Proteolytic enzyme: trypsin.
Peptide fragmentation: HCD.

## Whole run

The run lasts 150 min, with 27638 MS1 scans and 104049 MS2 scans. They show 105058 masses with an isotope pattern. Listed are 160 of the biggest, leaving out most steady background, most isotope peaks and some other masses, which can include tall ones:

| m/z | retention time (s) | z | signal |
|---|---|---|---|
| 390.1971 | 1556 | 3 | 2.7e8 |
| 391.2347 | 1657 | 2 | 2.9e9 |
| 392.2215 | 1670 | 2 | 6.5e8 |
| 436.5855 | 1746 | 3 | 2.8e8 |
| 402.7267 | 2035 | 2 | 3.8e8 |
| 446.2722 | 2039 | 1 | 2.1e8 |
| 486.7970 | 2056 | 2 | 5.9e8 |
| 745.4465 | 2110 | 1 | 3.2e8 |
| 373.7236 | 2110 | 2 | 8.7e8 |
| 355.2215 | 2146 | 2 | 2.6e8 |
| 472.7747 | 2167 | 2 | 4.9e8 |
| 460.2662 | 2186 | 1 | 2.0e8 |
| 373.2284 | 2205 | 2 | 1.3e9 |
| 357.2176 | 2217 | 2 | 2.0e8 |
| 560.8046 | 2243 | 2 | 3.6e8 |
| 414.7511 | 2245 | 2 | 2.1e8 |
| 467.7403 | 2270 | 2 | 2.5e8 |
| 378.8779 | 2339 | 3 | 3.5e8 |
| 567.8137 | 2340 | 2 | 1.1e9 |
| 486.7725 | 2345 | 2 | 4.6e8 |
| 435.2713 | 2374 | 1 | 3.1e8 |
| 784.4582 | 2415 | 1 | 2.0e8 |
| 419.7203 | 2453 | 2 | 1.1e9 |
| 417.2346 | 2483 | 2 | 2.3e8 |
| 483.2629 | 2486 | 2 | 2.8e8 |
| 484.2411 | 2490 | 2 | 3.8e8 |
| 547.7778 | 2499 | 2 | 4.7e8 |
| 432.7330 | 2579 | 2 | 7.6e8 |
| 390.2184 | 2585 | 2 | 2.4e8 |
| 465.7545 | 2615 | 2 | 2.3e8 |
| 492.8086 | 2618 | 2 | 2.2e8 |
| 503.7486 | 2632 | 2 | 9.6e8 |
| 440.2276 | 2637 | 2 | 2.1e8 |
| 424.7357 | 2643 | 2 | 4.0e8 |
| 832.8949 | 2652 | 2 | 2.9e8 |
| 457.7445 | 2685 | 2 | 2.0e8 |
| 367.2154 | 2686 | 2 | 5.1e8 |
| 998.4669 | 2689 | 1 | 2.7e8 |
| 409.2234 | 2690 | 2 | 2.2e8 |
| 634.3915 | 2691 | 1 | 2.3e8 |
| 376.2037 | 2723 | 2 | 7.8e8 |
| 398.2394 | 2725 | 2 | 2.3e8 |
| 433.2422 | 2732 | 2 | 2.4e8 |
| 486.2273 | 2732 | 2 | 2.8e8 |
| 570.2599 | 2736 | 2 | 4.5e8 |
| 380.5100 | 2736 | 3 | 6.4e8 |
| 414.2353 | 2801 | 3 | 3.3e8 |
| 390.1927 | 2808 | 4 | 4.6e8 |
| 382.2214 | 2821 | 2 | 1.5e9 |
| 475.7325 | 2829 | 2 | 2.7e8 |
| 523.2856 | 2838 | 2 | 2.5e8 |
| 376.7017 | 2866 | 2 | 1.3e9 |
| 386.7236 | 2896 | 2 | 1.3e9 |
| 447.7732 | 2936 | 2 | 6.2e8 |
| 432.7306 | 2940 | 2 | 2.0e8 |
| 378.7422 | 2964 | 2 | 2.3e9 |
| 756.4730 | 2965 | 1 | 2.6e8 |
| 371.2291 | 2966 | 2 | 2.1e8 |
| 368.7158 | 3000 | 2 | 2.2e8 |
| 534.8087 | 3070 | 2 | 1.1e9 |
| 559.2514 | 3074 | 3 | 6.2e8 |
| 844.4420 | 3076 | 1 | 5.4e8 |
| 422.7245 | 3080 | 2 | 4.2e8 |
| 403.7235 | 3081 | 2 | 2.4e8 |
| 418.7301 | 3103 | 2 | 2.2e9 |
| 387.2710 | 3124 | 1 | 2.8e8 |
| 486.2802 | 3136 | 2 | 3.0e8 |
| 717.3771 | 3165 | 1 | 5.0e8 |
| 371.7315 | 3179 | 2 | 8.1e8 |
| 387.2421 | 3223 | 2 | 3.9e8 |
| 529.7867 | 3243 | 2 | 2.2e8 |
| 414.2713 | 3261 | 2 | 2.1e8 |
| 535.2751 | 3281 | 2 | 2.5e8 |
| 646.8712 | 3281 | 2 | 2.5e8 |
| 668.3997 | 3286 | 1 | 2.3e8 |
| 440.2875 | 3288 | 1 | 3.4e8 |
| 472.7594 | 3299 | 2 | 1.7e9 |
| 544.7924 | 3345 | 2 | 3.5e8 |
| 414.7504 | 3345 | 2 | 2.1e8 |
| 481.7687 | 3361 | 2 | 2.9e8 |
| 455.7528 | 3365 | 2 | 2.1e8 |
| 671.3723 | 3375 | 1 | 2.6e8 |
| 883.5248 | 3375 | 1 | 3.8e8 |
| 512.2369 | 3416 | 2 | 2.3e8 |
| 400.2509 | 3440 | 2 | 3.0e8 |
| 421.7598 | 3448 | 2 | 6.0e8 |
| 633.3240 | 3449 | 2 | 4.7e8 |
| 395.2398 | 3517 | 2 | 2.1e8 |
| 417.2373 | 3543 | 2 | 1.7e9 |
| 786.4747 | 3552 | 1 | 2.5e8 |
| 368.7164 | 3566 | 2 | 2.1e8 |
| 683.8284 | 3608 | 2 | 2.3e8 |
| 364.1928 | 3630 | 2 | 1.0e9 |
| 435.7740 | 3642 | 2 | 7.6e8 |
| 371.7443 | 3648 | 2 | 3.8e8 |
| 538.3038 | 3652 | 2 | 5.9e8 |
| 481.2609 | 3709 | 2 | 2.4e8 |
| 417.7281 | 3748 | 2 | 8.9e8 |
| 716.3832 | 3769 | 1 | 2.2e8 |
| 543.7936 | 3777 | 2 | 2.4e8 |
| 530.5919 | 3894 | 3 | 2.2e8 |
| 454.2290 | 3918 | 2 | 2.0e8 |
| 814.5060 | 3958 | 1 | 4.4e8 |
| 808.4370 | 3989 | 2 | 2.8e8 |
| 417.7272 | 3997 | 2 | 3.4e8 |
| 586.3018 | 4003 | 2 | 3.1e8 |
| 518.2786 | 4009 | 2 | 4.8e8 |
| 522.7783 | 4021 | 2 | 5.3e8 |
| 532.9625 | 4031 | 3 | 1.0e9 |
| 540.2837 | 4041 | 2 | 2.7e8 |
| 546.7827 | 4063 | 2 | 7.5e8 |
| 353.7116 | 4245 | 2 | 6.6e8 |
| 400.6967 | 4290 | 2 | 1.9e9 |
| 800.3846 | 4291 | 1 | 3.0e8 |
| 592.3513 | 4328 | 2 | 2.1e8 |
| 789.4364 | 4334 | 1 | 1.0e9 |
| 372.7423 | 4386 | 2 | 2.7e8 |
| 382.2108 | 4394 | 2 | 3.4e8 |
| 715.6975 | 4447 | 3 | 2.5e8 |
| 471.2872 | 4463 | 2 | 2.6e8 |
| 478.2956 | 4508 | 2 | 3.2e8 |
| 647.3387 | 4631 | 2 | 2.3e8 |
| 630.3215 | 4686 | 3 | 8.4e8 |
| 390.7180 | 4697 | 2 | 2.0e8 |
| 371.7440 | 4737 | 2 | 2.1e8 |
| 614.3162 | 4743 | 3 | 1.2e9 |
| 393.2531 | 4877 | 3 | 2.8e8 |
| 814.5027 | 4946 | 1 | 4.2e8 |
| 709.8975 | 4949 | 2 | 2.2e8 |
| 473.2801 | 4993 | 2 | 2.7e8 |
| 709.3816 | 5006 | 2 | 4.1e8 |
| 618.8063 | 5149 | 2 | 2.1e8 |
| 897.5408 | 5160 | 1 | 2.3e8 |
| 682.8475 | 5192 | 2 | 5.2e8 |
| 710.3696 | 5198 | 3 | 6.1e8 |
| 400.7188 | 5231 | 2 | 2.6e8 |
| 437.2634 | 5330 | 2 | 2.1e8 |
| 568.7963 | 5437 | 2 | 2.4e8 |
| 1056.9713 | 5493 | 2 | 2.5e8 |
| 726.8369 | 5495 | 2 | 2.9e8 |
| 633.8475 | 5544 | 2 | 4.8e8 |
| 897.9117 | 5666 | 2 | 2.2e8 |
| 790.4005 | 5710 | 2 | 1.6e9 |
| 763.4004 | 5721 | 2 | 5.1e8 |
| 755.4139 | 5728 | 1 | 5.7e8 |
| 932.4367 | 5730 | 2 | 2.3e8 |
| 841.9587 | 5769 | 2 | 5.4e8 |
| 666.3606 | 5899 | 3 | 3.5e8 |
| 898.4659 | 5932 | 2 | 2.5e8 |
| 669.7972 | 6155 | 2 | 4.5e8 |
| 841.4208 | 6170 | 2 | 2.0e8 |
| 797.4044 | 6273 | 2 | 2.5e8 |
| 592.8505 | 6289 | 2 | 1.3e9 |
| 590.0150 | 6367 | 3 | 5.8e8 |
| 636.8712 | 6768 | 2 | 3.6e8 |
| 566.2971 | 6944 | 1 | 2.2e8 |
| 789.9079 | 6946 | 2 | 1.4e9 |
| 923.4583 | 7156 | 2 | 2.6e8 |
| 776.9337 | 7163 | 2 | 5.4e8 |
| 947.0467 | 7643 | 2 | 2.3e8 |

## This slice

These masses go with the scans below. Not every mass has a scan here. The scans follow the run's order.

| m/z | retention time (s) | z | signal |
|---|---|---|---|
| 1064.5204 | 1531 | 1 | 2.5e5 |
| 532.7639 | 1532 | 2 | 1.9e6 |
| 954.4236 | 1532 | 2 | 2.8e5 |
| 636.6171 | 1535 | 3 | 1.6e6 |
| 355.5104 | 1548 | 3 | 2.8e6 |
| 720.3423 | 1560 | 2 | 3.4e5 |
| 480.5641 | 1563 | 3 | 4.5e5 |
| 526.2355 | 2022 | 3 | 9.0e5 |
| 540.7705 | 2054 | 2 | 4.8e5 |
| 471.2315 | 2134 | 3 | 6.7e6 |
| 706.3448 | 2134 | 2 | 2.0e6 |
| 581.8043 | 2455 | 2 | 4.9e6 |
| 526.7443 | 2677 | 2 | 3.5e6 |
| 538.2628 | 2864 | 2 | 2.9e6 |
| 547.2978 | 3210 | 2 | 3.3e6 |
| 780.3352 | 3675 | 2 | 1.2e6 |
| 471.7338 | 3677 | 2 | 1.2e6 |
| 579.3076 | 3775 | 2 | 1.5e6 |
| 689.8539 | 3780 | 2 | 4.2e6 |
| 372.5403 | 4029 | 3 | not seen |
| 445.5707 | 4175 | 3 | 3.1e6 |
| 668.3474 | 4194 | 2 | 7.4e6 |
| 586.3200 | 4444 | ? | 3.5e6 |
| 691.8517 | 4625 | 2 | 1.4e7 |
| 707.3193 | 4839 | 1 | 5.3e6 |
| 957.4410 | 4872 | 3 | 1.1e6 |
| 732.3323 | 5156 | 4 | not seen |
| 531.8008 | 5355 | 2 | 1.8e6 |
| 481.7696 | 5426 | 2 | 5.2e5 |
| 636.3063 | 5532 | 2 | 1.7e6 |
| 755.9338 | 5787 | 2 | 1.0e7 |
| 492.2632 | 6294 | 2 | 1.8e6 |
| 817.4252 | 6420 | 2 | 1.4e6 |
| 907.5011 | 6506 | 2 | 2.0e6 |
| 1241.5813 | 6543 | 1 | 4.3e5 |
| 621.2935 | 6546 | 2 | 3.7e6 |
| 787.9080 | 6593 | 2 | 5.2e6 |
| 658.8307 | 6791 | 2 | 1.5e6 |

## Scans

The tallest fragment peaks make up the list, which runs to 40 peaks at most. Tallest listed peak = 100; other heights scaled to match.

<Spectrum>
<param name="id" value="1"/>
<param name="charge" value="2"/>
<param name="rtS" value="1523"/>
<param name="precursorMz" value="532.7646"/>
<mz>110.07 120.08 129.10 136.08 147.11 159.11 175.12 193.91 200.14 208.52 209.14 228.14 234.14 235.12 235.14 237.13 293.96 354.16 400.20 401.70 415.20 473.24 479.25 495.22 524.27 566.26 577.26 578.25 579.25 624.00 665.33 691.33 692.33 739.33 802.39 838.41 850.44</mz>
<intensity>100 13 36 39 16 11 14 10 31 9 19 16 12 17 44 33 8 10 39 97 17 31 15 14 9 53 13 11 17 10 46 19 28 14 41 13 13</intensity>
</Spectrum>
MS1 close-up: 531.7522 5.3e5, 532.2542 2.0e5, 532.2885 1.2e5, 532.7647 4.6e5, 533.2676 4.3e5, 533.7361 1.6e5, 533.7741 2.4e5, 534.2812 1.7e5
Assignments:
  147.11 y1
  234.14 y2
  495.22 y4
  566.26 y5
  665.33 y6
  802.39 y7
  401.70 y7²⁺
  400.20 b3
  129.10 y1-H2O
  235.14 a2
  209.14 int(VH-CO)
  237.13 int(VH)
  110.07 immonium H
  136.08 immonium Y
Putative peptide: YVHVATC[Carbamidomethyl]SK
Estimated confidence: very strong
Other possibilities: none in contention

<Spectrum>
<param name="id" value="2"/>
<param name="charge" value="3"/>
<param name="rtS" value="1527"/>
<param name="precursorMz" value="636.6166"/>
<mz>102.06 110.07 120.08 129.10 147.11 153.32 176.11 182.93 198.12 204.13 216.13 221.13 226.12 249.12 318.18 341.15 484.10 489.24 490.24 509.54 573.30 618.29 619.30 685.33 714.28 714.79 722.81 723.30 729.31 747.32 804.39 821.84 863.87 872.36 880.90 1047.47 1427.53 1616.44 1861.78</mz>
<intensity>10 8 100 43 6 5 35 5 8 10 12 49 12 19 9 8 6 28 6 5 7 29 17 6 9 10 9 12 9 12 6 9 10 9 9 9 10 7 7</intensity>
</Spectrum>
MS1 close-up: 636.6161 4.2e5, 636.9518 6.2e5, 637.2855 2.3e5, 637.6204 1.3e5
Assignments:
  147.11 y1
  204.13 y2
  318.18 y3
  489.24 y5
  618.29 y6
  747.32 y7
  722.81 y13²⁺
  880.90 y16²⁺
  249.12 b2
  804.39 b7
  1047.47 b9
  129.10 y1-H2O
  729.31 y7-H2O
  714.28 y13-NH3²⁺
  821.84 y15-NH3²⁺
  872.36 b16-H2O²⁺
  221.13 a2
  198.12 int(PQ-CO)
  216.13 int(SK)
  226.12 int(PQ)
  341.15 int(PQD)
  102.06 immonium E
  120.08 immonium F
  714.79 y13-NH3²⁺+i
Putative peptide: FTSKPQDENNEEGNNGK
Estimated confidence: very strong
Other possibilities: none in contention

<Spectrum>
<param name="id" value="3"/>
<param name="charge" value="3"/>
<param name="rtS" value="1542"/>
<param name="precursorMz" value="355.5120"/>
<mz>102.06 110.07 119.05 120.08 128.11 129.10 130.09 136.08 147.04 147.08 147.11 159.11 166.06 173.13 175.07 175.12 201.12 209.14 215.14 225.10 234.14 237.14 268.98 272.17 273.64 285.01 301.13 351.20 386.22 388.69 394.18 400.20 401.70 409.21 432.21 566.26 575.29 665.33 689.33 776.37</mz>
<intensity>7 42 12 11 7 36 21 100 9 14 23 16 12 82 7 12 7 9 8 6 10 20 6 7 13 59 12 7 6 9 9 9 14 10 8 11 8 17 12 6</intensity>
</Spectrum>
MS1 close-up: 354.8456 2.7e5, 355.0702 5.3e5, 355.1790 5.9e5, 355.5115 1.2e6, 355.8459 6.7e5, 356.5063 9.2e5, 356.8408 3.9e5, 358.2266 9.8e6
The same neutral mass as scan 1, at another charge and at about the same time. Shared peaks include scan 1's b3, y1, y2, y5, y6 and y7²⁺.
Assignments:
  147.11 y1
  234.14 y2
  394.18 y3
  566.26 y5
  665.33 y6
  401.70 y7²⁺
  400.20 b3
  129.10 y1-H2O
  130.09 y1-NH3
  110.07 immonium H
  136.08 immonium Y
Putative peptide: YVHVATC[Carbamidomethyl]SK
Estimated confidence: very strong
Other possibilities: none in contention

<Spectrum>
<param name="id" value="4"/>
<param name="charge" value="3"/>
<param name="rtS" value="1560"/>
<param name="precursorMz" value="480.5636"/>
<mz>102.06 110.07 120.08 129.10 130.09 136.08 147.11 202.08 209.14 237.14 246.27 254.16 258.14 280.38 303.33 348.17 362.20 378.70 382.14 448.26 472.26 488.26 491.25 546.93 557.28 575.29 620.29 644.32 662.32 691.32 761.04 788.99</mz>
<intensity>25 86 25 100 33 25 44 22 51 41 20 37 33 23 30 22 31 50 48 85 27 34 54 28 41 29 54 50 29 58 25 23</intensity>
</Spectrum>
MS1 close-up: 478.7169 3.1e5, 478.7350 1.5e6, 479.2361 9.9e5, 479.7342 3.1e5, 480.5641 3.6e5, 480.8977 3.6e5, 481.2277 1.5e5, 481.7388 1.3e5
Assignments:
  147.11 y1
  362.20 y3
  491.25 y4
  620.29 y5
  691.32 y6
  254.16 b2
  488.26 b4
  575.29 b5
  662.32 b6
  129.10 y1-H2O
  130.09 y1-NH3
  258.14 y2-NH3
  237.14 b2-NH3
  557.28 b5-H2O
  644.32 b6-H2O
  102.06 immonium E
  120.08 immonium F
Putative peptide: RPFSSSSAEESQK
Estimated confidence: very strong
Other possibilities: none in contention

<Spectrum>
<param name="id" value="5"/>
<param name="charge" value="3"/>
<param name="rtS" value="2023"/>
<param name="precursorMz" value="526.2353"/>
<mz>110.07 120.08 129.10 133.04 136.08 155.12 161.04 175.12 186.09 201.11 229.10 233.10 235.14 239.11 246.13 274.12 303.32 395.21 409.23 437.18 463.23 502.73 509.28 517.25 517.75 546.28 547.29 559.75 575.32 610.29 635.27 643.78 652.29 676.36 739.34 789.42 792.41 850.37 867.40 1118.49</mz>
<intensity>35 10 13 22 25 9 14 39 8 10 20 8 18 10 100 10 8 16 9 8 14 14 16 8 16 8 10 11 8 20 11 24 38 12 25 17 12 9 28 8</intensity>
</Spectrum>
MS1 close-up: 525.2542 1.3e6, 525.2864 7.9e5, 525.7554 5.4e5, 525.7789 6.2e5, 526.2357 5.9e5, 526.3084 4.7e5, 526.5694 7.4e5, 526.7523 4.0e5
Assignments:
  175.12 y1
  463.23 y4
  610.29 y5
  739.34 y6
  867.40 y7
  502.73 y8²⁺
  1118.49 y9
  559.75 y9²⁺
  652.29 y11²⁺
  274.12 b2
  850.37 y7-NH3
  643.78 y11-NH3²⁺
  133.04 a1
  246.13 a2
  186.09 int(GQ)
  110.07 immonium H
  120.08 immonium F
Putative peptide: C[Carbamidomethyl]IGQNHQEFSSNR
Estimated confidence: very strong
Other possibilities: none in contention

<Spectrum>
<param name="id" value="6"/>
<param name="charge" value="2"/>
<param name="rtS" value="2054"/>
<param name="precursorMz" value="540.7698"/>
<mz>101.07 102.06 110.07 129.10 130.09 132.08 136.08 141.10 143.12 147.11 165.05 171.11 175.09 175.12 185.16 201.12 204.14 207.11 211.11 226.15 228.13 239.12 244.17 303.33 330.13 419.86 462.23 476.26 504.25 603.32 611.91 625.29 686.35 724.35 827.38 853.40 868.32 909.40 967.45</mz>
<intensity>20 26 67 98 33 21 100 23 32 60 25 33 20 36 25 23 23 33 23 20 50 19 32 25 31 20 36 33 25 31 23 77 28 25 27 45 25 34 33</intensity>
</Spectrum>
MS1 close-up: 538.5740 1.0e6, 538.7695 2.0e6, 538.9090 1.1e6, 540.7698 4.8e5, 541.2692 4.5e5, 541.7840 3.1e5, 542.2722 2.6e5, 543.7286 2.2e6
Assignments:
  147.11 y1
  462.23 y4
  625.29 y5
  724.35 y6
  853.40 y7
  967.45 y8
  228.13 b2
  129.10 y1-H2O
  130.09 y1-NH3
  211.11 b2-NH3
  102.06 immonium E
  136.08 immonium Y
Putative peptide: INEVYNNSK
Estimated confidence: very strong
Other possibilities: none in contention

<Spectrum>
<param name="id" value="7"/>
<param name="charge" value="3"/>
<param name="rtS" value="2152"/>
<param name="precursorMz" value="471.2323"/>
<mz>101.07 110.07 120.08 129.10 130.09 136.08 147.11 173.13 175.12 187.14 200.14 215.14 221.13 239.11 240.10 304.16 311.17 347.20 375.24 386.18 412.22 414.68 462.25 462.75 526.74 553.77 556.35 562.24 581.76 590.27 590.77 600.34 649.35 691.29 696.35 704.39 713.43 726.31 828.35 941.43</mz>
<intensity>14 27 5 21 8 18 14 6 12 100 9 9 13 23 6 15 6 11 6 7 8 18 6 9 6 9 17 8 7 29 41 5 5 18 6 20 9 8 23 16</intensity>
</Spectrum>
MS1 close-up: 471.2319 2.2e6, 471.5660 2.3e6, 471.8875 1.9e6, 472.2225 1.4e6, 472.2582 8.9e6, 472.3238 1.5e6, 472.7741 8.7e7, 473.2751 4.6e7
Assignments:
  175.12 y1
  304.16 y2
  562.24 y4
  691.29 y5
  828.35 y6
  414.68 y6²⁺
  941.43 y7
  215.14 b2
  526.74 y8-NH3²⁺
  590.27 y9-H2O²⁺
  590.77 y9-NH3²⁺
  187.14 a2
  101.07 immonium Q
  110.07 immonium H
Putative peptide: TIQQIHEEEER
Estimated confidence: very strong
Other possibilities: none in contention

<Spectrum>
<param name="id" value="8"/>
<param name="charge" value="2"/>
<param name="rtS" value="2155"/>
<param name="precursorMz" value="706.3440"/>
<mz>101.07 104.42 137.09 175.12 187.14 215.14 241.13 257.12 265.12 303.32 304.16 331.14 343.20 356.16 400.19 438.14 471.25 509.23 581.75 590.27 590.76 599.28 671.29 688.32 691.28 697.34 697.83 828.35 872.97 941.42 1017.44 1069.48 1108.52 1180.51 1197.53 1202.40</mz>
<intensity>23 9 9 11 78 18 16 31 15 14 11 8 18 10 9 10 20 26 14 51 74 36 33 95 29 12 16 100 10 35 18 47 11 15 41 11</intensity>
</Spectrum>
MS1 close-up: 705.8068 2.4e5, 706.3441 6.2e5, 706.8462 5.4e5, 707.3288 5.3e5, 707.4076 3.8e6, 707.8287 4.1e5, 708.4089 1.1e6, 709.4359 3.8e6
The same neutral mass as scan 7, at another charge and at about the same time. Recurring here: scan 7's b2, y1, y2, y5, y6 and y7.
Assignments:
  175.12 y1
  304.16 y2
  691.28 y5
  828.35 y6
  941.42 y7
  1069.48 y8
  1197.53 y9
  599.28 y9²⁺
  215.14 b2
  343.20 b3
  471.25 b4
  1108.52 b9
  1180.51 y9-NH3
  590.27 y9-H2O²⁺
  590.76 y9-NH3²⁺
  187.14 a2
  697.34 precursor-H2O²⁺
  697.83 precursor-NH3²⁺
  257.12 int(QQ)
  101.07 immonium Q
Putative peptide: TIQQIHEEEER
Estimated confidence: very strong
Other possibilities: none in contention

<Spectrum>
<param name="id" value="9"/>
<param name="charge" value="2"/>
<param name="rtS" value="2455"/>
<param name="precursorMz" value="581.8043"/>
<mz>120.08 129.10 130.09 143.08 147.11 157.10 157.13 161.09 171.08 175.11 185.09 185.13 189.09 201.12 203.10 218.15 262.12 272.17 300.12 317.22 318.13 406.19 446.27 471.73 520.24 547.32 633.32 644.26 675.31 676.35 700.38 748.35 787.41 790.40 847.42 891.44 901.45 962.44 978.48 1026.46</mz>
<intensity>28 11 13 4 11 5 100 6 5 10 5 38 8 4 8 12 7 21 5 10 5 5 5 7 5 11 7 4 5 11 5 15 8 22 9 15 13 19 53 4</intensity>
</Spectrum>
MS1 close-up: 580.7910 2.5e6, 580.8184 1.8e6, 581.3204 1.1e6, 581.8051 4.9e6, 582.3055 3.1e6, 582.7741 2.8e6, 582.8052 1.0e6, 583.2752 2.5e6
Assignments:
  147.11 y1
  218.15 y2
  317.22 y3
  446.27 y4
  676.35 y6
  790.40 y7
  891.44 y8
  978.48 y9
  185.13 b2
  129.10 y1-H2O
  130.09 y1-NH3
  201.12 y2-NH3
  157.13 a2
  161.09 int(ST-CO)
  171.08 int(ST-H2O)
  189.09 int(ST)
Putative peptide: ALSTNETEVAK
Estimated confidence: very strong
Other possibilities: none in contention

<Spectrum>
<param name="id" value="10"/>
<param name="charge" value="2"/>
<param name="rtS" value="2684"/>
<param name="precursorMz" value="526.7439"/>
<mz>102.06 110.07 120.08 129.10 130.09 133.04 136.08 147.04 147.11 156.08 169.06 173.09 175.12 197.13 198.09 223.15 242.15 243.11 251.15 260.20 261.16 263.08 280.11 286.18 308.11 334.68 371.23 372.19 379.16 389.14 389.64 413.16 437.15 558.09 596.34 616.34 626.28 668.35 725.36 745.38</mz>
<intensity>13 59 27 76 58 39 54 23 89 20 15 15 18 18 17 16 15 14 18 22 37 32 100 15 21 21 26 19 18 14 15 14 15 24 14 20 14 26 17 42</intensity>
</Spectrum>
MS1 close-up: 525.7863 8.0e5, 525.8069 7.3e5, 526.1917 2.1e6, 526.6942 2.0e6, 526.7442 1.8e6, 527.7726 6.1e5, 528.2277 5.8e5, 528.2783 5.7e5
Assignments:
  147.11 y1
  261.16 y2
  616.34 y5
  745.38 y6
  308.11 b2
  437.15 b3
  129.10 y1-H2O
  130.09 y1-NH3
  372.19 y3-NH3
  133.04 a1
  280.11 a2
  242.15 int(LQ)
  243.11 int(QN)
  102.06 immonium E
  120.08 immonium F
Putative peptide: C[Carbamidomethyl]FENLQNK
Estimated confidence: very strong
Other possibilities: none in contention

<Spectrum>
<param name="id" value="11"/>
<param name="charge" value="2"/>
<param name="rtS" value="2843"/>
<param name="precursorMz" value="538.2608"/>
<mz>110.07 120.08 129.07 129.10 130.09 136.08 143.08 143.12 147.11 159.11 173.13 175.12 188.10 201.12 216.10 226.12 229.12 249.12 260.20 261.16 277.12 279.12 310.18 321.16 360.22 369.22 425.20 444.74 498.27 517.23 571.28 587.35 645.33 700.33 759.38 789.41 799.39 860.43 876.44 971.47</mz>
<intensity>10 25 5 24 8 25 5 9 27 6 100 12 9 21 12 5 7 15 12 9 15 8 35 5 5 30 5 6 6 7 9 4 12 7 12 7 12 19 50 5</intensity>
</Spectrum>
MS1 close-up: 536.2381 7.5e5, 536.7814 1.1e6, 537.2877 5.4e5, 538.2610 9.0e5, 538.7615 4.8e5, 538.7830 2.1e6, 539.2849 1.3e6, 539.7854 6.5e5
Assignments:
  175.12 y1
  369.22 y3
  498.27 y4
  645.33 y5
  759.38 y6
  860.43 y7
  216.10 b2
  188.10 a2
  120.08 immonium F
Putative peptide: NTTNFEPPR
Estimated confidence: very strong
Other possibilities: none in contention

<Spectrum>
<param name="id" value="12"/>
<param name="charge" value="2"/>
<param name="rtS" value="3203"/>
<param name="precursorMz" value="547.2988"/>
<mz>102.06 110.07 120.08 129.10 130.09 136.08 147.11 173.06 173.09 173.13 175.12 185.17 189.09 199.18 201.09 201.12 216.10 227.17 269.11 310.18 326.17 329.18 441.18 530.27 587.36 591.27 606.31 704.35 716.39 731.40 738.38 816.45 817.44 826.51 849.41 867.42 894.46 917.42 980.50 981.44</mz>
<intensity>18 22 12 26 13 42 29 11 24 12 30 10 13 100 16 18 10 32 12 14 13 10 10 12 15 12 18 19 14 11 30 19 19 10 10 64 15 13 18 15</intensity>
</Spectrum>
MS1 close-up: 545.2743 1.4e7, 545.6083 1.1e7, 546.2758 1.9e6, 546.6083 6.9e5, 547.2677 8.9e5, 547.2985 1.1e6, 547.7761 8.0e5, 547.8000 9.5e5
Assignments:
  147.11 y1
  310.18 y2
  326.17 y5²⁺
  738.38 y6
  867.42 y7
  980.50 y8
  227.17 b2
  129.10 y1-H2O
  130.09 y1-NH3
  849.41 y7-H2O
  199.18 a2
  102.06 immonium E
  136.08 immonium Y
Putative peptide: LLESNQVYK
Estimated confidence: very strong
Other possibilities: none in contention

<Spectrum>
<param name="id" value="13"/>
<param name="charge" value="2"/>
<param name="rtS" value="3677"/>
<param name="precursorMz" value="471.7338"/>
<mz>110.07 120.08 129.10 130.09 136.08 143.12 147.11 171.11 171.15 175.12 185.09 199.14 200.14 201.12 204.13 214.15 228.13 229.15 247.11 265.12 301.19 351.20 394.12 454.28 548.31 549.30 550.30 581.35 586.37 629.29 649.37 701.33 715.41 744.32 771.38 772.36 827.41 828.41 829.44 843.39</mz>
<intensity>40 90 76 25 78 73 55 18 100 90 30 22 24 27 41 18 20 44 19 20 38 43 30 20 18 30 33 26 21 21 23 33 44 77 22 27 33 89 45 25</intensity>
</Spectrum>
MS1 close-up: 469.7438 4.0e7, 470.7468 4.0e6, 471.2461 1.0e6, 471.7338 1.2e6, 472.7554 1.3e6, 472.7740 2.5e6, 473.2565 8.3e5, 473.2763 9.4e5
Assignments:
  147.11 y1
  204.13 y2
  351.20 y3
  629.29 y5
  744.32 y6
  843.39 y7
  199.14 b2
  129.10 y1-H2O
  130.09 y1-NH3
  171.15 a2
  394.12 int(DYD)
  120.08 immonium F
  136.08 immonium Y
Putative peptide: VVDYDFGK
Estimated confidence: very strong
Other possibilities: none in contention

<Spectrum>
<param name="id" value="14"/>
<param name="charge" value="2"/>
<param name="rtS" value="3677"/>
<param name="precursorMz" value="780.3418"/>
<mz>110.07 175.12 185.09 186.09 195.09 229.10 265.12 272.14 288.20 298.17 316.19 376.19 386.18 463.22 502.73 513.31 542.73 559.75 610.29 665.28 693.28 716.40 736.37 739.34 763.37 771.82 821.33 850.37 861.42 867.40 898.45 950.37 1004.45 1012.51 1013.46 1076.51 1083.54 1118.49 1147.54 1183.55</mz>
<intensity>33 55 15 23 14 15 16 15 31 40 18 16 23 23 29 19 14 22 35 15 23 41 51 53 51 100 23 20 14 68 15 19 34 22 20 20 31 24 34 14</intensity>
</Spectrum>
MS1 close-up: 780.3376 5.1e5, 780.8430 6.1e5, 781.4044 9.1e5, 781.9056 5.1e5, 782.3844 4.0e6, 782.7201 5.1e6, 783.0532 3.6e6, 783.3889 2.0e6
Compared with scan 5, this peptide measures about 17.02 Da lighter. The peaks in common include scan 5's y1, y4, y5, y6, y7, y8²⁺, y9 and y9²⁺.
Assignments:
  175.12 y1
  376.19 y3
  463.22 y4
  610.29 y5
  739.34 y6
  867.40 y7
  1004.45 y8
  502.73 y8²⁺
  1118.49 y9
  559.75 y9²⁺
  693.28 b6
  821.33 b7
  950.37 b8
  272.14 y2-NH3
  850.37 y7-NH3
  229.10 a2
  665.28 a6
  771.82 precursor-NH3²⁺
  186.09 int(GQ)
  110.07 immonium H
Putative peptide: C[Pyro-carbamidomethyl]IGQNHQEFSSNR
Estimated confidence: moderate
Other possibilities: none in contention

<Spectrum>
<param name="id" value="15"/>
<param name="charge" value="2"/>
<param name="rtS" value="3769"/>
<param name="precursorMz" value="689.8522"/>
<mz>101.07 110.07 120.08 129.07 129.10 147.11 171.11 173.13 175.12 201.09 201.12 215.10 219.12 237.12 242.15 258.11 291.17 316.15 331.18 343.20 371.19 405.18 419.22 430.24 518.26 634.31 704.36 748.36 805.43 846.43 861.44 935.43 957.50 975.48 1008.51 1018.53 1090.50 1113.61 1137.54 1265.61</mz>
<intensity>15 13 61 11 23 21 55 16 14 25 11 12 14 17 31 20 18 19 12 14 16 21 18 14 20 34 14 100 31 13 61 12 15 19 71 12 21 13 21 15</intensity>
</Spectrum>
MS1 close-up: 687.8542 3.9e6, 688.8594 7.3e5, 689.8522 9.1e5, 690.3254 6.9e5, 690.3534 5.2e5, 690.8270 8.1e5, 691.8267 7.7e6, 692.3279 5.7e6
Assignments:
  147.11 y1
  291.17 y3
  419.22 y4
  634.31 y6
  748.36 y7
  861.44 y8
  1008.51 y9
  1137.54 y10
  1265.61 y12
  171.11 b2
  242.15 b3
  371.19 b4
  518.26 b5
  129.10 y1-H2O
  343.20 a4
  129.07 int(GA)
  201.09 int(AE)
  258.11 int(GAE)
  405.18 int(GAEF)
  101.07 immonium Q
  120.08 immonium F
Putative peptide: LGAEFINSQQGSK
Estimated confidence: very strong
Other possibilities: none in contention

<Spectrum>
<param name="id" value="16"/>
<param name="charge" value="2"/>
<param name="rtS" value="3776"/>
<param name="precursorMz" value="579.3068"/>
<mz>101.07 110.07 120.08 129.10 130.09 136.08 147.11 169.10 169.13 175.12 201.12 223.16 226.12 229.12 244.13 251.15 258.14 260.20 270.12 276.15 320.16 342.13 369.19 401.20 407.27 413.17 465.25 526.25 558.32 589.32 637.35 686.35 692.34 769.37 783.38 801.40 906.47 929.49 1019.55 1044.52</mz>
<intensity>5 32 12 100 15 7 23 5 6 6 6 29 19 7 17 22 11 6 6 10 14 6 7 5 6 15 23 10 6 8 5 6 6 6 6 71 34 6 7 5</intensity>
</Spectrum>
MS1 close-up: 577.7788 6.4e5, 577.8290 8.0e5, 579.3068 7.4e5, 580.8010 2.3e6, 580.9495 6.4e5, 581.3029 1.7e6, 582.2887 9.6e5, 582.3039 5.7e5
Assignments:
  147.11 y1
  276.15 y2
  589.32 y5
  801.40 y7
  401.20 y7²⁺
  929.49 y8
  465.25 y8²⁺
  1044.52 y9
  229.12 b2
  769.37 b7
  129.10 y1-H2O
  130.09 y1-NH3
  258.14 y2-H2O
  783.38 y7-H2O
  201.12 a2
  342.13 int(PDE)
  413.17 int(PDEA)
  526.25 int(PDEAI)
Putative peptide: LDKPDEAIEK
Estimated confidence: very strong
Other possibilities: none in contention

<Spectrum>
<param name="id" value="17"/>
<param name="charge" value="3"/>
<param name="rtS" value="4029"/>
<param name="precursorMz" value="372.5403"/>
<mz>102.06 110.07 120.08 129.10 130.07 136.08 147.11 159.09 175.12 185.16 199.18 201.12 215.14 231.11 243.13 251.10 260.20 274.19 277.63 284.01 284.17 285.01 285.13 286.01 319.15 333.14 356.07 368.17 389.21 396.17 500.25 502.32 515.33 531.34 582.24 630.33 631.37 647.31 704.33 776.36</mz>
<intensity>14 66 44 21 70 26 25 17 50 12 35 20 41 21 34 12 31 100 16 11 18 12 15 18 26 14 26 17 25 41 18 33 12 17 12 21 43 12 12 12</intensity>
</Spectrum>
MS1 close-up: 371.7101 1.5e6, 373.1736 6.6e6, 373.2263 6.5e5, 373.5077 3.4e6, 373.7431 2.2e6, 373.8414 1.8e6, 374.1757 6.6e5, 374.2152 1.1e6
Assignments:
  147.11 y1
  284.17 y2
  647.31 y5
  776.36 y6
  129.10 y1-H2O
  199.18 a2
  102.06 immonium E
  110.07 immonium H
  120.08 immonium F
Putative peptide: ILLETDFHK
Estimated confidence: strong
Other possibilities: none in contention

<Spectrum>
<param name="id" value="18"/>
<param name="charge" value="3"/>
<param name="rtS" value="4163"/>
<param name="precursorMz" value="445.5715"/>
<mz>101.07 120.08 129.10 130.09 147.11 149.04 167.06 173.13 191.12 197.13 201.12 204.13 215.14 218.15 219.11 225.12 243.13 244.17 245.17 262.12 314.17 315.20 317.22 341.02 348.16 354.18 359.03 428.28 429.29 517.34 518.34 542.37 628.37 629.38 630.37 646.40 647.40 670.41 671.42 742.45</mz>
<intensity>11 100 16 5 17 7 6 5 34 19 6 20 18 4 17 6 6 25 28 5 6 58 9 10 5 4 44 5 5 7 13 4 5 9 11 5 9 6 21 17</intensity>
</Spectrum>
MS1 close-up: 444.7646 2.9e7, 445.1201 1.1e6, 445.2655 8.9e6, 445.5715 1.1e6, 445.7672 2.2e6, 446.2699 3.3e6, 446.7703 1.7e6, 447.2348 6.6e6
Assignments:
  147.11 y1
  129.10 y1-H2O
  130.09 y1-NH3
  314.17 int(LEA)
  101.07 immonium Q
  120.08 immonium F
Putative peptide: KENDQFLEALK
Estimated confidence: weak
Other possibilities: none in contention

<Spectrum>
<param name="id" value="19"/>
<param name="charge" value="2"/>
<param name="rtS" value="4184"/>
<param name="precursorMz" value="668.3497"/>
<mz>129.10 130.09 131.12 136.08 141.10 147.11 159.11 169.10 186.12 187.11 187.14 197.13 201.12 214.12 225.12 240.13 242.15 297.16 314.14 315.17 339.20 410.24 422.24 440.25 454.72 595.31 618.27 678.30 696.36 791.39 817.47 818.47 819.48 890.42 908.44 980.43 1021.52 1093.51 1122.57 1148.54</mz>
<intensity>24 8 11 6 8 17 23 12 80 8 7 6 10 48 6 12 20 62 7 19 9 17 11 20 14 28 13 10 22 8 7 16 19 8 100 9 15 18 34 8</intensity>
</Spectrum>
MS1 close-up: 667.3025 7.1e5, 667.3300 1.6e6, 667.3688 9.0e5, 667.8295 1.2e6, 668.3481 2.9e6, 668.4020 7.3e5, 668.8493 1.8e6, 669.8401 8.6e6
Assignments:
  147.11 y1
  129.10 y1-H2O
  130.09 y1-NH3
  240.13 b2-H2O
Putative peptide: KENDQFLEALK via the M+1 peak
Estimated confidence: weak
Other possibilities: none in contention

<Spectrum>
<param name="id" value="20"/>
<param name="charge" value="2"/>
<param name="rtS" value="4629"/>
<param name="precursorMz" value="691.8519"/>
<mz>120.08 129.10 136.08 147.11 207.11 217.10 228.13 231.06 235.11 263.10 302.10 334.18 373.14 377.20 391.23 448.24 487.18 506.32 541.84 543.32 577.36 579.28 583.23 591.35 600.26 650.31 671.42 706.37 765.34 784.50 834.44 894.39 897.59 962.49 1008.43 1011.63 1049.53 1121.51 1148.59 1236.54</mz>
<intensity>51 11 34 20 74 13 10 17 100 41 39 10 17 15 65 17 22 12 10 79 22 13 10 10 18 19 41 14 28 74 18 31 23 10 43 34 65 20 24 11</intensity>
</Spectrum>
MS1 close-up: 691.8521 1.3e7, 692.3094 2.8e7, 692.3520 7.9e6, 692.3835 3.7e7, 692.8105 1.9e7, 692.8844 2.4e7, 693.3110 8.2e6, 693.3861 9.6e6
Assignments:
  147.11 y1
  391.23 y3
  591.35 y5
  706.37 y6
  834.44 y7
  962.49 y8
  1049.53 y9
  1148.59 y10
  235.11 b2
  334.18 b3
  129.10 y1-H2O
  217.10 b2-H2O
  207.11 a2
  120.08 immonium F
  136.08 immonium Y
Putative peptide: AYVSQQDSLPFK
Estimated confidence: very strong
Other possibilities: none in contention

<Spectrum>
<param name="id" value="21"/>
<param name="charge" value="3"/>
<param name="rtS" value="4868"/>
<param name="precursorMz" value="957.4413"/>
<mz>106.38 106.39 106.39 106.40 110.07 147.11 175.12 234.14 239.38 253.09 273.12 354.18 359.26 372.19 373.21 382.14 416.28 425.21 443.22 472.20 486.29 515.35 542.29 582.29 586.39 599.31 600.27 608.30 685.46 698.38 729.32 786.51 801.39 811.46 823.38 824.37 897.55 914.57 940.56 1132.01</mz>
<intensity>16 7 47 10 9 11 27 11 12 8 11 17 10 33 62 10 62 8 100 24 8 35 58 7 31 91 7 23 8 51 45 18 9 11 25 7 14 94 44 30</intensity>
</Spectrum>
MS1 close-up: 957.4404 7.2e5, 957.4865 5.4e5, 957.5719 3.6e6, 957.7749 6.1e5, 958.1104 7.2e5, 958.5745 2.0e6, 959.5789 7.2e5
Assignments:
  147.11 y1
  234.14 y2
  823.38 y7
  1132.01 y20²⁺
  608.30 b5
  110.07 immonium H
Putative peptide: LIEHDPVEGNLEFDSTNHPDYDVSK
Estimated confidence: weak
Other possibilities: none in contention

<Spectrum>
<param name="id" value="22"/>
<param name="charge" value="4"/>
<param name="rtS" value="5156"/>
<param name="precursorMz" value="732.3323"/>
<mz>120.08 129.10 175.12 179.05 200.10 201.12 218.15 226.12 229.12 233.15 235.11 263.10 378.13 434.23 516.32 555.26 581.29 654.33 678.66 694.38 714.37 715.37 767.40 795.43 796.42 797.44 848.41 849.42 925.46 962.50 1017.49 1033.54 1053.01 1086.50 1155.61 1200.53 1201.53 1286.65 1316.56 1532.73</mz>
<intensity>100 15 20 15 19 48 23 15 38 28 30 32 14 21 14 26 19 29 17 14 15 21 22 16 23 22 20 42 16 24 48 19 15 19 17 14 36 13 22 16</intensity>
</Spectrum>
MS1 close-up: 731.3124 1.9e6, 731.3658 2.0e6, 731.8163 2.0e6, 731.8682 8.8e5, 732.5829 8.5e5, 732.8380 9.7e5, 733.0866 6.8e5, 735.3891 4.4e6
Assignments:
  175.12 y1
  555.26 y4
  654.33 y5
  1532.73 y13
  1017.49 y17²⁺
  678.66 y17³⁺
  1053.01 y18²⁺
  229.12 b2
  201.12 a2
  120.08 immonium F
Putative peptide: VESDEDFAPQEFPHTDTDVIVNEHR
Estimated confidence: strong
Other possibilities: none in contention
Likely also present: FDDC[Carbamidomethyl]ETLFSEAK [z=2] - y2 218.15, b2 263.10, b3 378.13, y4 434.23, y5 581.29, y6 694.38, y7 795.43

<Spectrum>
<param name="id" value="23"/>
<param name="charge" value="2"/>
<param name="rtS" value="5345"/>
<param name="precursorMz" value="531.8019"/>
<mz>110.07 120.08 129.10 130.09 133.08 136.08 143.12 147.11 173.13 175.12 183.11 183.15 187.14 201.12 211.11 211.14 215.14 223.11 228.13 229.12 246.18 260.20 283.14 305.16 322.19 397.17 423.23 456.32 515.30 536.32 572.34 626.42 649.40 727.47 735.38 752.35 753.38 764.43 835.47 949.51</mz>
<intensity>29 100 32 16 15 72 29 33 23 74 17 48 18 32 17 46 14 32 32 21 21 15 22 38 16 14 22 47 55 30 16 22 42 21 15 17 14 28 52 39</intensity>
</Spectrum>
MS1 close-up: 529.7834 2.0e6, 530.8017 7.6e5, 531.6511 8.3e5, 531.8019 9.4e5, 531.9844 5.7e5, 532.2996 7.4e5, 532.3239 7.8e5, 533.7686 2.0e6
Assignments:
  175.12 y1
  322.19 y2
  423.23 y3
  536.32 y4
  649.40 y5
  764.43 y6
  835.47 y7
  949.51 y8
  228.13 b2
  305.16 y2-NH3
  211.11 b2-NH3
  397.17 b4-NH3
  187.14 int(IT-CO)
  201.12 int(DI-CO)
  215.14 int(IT)
  229.12 int(DI)
  120.08 immonium F
Putative peptide: INADIITFR
Estimated confidence: very strong
Other possibilities: none in contention

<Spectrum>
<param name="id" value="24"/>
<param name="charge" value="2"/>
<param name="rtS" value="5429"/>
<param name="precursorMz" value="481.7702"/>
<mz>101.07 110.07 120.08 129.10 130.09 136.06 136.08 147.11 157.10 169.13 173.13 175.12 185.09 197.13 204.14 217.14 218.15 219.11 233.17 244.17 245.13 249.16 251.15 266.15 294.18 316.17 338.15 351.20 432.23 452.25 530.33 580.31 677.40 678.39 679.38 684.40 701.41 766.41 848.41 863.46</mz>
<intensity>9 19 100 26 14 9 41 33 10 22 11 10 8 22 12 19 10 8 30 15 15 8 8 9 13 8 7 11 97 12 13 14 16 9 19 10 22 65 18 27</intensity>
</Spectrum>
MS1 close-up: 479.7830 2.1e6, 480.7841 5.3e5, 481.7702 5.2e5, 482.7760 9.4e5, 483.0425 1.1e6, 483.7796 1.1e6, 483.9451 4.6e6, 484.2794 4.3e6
Assignments:
  147.11 y1
  204.14 y2
  351.20 y3
  452.25 y4
  580.31 y5
  679.38 y6
  766.41 y7
  863.46 y8
  432.23 y8²⁺
  197.13 b2
  129.10 y1-H2O
  130.09 y1-NH3
  266.15 b3-H2O
  169.13 a2
  157.10 int(PS-CO)
  185.09 int(PS)
  101.07 immonium Q
  120.08 immonium F
Putative peptide: VPSVQTFGK
Estimated confidence: very strong
Other possibilities: none in contention

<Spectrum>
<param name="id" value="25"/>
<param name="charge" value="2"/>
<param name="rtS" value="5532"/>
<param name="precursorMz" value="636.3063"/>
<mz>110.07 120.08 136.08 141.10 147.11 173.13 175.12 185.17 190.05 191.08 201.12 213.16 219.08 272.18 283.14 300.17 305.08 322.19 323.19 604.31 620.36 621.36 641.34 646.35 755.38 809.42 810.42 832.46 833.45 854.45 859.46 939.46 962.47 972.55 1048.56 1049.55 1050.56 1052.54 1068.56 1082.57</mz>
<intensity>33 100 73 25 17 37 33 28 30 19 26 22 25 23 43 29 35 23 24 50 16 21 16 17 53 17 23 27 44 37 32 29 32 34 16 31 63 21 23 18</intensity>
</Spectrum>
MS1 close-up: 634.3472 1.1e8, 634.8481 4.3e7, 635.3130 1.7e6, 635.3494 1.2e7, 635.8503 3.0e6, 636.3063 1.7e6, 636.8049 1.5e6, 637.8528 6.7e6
Assignments:
  175.12 y1
  641.34 y5
  755.38 y6
  854.45 y7
  190.05 b1
  305.08 b2
  604.31 precursor-CH4SO²⁺
  110.07 immonium H
Putative peptide: [Acetyl]-M[Oxidation]DLVNHLTDR
Estimated confidence: very strong
Other possibilities: none in contention

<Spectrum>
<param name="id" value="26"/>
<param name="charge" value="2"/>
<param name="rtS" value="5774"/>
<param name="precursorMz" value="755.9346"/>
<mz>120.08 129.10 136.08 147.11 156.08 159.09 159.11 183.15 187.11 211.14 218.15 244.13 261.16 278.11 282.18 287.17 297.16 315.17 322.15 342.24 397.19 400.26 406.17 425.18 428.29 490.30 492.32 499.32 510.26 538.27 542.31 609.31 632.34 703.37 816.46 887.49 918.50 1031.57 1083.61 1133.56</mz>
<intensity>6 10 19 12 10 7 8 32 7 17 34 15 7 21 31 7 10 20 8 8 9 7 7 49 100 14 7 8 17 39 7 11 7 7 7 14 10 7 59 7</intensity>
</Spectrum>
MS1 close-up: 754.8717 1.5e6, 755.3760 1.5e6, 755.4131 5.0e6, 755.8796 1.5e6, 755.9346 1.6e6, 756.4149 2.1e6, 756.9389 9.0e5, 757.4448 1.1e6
Assignments:
  147.11 y1
  261.16 y2
  632.34 y6
  703.37 y7
  816.46 y8
  887.49 y9
  1083.61 y11
  542.31 y11²⁺
  187.11 b2
  244.13 b3
  315.17 b4
  129.10 y1-H2O
  297.16 b4-H2O
  159.11 a2
  287.17 a4
  282.18 int(ALP)
Putative peptide: SVGALPVALANVTGNK
Estimated confidence: very strong
Other possibilities: none in contention

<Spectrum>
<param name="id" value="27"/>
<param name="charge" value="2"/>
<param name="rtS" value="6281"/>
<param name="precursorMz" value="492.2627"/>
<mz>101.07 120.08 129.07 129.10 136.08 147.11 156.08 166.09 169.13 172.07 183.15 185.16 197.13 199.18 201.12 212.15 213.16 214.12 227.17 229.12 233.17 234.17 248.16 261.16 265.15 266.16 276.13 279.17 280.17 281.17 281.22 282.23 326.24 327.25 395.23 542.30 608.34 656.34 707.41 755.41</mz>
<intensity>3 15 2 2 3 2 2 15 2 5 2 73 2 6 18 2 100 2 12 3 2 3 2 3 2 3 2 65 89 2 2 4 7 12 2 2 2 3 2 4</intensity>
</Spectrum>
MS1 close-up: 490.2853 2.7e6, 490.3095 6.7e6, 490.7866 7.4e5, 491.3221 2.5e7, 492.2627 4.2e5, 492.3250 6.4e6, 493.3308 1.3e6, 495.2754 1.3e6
Assignments:
  147.11 y1
  248.16 y2
  395.23 y3
  542.30 y4
  656.34 y5
  755.41 y6
  229.12 b2
  129.10 y1-H2O
  201.12 a2
  120.08 immonium F
Putative peptide: DIVNFFTK
Estimated confidence: strong
Other possibilities: none in contention

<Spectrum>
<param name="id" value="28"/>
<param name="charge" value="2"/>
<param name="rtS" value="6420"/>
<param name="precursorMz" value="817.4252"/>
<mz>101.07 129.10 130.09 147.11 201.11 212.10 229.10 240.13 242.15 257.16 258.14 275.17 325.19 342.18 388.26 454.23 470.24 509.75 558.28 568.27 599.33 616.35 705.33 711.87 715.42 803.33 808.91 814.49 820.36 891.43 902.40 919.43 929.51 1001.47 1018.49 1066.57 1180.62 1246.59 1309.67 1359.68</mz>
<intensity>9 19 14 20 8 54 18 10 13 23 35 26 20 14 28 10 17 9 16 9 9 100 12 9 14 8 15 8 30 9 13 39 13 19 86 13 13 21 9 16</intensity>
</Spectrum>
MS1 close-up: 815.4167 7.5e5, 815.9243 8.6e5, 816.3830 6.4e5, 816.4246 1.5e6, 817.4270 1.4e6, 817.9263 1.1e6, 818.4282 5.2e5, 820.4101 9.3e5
Assignments:
  147.11 y1
  275.17 y2
  388.26 y3
  616.35 y5
  715.42 y6
  814.49 y7
  929.51 y8
  1066.57 y9
  1180.62 y10
  711.87 y12²⁺
  212.10 b2
  325.19 b3
  454.23 b4
  568.27 b5
  705.33 b6
  820.36 b7
  919.43 b8
  1018.49 b9
  509.75 b9²⁺
  558.28 b10²⁺
  1246.59 b11
  1359.68 b12
  129.10 y1-H2O
  130.09 y1-NH3
  257.16 y2-H2O
  258.14 y2-NH3
  599.33 y5-NH3
  803.33 b7-NH3
  902.40 b8-NH3
  1001.47 b9-NH3
  891.43 a8
  808.91 precursor-NH3²⁺
  201.11 int(PM-CO)
  229.10 int(PM)
  242.15 int(LQ)
  342.18 int(PML)
  470.24 int(PMLQ)
  101.07 immonium Q
Putative peptide: PNIENHDVVPMLQK
Estimated confidence: very strong
Other possibilities: none in contention

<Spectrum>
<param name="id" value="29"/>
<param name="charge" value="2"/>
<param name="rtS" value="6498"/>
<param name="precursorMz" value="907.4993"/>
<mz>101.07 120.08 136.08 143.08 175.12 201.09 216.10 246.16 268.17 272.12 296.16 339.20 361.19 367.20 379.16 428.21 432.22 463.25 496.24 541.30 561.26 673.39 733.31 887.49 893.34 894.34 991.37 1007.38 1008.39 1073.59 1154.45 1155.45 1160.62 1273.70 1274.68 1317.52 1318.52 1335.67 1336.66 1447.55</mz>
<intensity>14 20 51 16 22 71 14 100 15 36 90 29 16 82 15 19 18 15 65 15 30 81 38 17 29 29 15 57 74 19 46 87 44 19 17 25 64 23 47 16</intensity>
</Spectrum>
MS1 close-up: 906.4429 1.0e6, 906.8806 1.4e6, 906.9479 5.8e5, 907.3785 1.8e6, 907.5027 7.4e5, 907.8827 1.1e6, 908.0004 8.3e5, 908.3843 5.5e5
Assignments:
  463.25 y4
  673.39 y6
  887.49 y8
  1073.59 y10
  1160.62 y11
  1273.70 y12
  428.21 b4
  541.30 b5
  296.16 b3-NH3
  101.07 immonium Q
Putative peptide: LAQDLLSSVDVPLSTQK
Estimated confidence: strong
Other possibilities: none in contention

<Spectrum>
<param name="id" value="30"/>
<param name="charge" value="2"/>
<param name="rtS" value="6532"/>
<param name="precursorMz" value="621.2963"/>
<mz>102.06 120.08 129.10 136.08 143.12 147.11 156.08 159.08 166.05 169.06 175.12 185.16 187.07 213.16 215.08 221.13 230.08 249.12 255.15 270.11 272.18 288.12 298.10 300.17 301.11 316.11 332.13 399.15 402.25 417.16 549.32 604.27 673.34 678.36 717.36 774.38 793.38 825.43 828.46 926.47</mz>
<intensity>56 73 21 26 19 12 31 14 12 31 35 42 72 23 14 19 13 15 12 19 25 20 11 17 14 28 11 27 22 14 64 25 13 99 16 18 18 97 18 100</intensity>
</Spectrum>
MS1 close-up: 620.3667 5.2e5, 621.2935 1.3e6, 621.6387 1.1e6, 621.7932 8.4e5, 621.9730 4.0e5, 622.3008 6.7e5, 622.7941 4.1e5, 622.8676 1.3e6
Assignments:
  175.12 y1
  402.25 y3
  549.32 y4
  678.36 y5
  825.43 y6
  926.47 y7
  187.07 b2
  316.11 b3
  417.16 b4
  169.06 b2-H2O
  298.10 b3-H2O
  399.15 b4-H2O
  102.06 a1
  159.08 a2
  288.12 a3
  221.13 int(TF-CO)
  249.12 int(TF)
  120.08 immonium F
Putative peptide: [Acetyl]-SGETFEFNIR
Estimated confidence: very strong
Other possibilities: none in contention

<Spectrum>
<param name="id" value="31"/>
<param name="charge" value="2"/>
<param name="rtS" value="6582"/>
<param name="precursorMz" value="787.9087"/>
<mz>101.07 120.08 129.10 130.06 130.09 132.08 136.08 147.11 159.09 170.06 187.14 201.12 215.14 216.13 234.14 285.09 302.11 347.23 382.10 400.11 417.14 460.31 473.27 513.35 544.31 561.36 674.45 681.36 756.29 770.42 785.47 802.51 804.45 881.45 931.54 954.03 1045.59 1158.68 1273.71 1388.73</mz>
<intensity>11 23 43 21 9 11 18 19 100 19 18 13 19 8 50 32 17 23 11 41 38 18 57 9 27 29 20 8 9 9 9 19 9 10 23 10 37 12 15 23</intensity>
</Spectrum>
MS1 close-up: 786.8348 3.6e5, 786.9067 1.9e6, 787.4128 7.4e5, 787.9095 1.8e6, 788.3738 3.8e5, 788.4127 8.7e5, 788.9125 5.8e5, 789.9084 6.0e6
Assignments:
  147.11 y1
  234.14 y2
  347.23 y3
  460.31 y4
  561.36 y5
  674.45 y6
  802.51 y7
  931.54 y8
  1045.59 y9
  1158.68 y10
  1273.71 y11
  1388.73 y12
  302.11 b2
  417.14 b3
  129.10 y1-H2O
  130.09 y1-NH3
  216.13 y2-H2O
  785.47 y7-NH3
  756.29 b6-NH3
  187.14 int(LT-CO)
  201.12 int(LS)
  215.14 int(LT)
  101.07 immonium Q
  159.09 immonium W
Putative peptide: WDDLNEQLTLLSK
Estimated confidence: very strong
Other possibilities: none in contention

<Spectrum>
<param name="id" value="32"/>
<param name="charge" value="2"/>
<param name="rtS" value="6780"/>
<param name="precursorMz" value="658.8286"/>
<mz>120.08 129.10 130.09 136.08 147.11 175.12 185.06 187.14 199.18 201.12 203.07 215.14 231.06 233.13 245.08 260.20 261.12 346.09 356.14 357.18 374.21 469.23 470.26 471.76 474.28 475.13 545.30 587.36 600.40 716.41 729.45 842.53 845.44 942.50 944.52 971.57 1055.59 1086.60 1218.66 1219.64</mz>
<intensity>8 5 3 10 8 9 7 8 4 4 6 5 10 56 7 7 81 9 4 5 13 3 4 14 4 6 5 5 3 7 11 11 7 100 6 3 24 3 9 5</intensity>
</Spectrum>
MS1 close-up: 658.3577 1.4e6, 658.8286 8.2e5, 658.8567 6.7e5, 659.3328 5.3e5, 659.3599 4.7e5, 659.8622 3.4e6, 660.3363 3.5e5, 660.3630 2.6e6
Assignments:
  147.11 y1
  260.20 y2
  600.40 y5
  729.45 y6
  842.53 y7
  971.57 y8
  1086.60 y9
  231.06 b2
  346.09 b3
  475.13 b4
  129.10 y1-H2O
  130.09 y1-NH3
  203.07 a2
Putative peptide: DDDEIENLILK
Estimated confidence: strong
Other possibilities: none in contention

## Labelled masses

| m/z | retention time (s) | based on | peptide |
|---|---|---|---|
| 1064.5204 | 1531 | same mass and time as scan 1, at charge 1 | YVHVATC[Carbamidomethyl]SK |
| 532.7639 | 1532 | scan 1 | YVHVATC[Carbamidomethyl]SK |
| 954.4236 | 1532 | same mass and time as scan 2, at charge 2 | FTSKPQDENNEEGNNGK |
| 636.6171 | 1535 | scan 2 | FTSKPQDENNEEGNNGK |
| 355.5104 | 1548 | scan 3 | YVHVATC[Carbamidomethyl]SK |
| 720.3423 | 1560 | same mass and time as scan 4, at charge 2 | RPFSSSSAEESQK |
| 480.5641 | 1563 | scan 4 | RPFSSSSAEESQK |
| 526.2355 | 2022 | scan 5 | C[Carbamidomethyl]IGQNHQEFSSNR |
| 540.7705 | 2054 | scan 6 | INEVYNNSK |
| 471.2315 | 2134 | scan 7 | TIQQIHEEEER |
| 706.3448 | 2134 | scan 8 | TIQQIHEEEER |
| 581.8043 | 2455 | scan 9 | ALSTNETEVAK |
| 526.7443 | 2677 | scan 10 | C[Carbamidomethyl]FENLQNK |
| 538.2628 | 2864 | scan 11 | NTTNFEPPR |
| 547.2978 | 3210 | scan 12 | LLESNQVYK |
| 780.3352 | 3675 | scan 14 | C[Pyro-carbamidomethyl]IGQNHQEFSSNR (uncertain) |
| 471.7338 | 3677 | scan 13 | VVDYDFGK |
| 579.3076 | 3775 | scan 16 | LDKPDEAIEK |
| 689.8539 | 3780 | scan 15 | LGAEFINSQQGSK |
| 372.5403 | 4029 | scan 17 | ILLETDFHK |
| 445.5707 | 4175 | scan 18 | KENDQFLEALK (uncertain) |
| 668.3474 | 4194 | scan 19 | KENDQFLEALK via the M+1 peak (uncertain) |
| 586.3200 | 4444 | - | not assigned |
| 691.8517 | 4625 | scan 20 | AYVSQQDSLPFK |
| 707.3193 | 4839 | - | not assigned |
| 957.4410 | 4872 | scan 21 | LIEHDPVEGNLEFDSTNHPDYDVSK (uncertain) |
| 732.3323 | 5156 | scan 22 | VESDEDFAPQEFPHTDTDVIVNEHR |
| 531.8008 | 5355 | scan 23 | INADIITFR |
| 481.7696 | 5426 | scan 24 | VPSVQTFGK |
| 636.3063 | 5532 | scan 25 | [Acetyl]-M[Oxidation]DLVNHLTDR |
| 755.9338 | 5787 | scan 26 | SVGALPVALANVTGNK |
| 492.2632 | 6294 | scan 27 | DIVNFFTK |
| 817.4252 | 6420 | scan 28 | PNIENHDVVPMLQK |
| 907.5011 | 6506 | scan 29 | LAQDLLSSVDVPLSTQK |
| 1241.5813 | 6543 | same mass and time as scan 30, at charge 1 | [Acetyl]-SGETFEFNIR |
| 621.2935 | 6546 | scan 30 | [Acetyl]-SGETFEFNIR |
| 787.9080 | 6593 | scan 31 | WDDLNEQLTLLSK |
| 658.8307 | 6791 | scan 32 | DDDEIENLILK |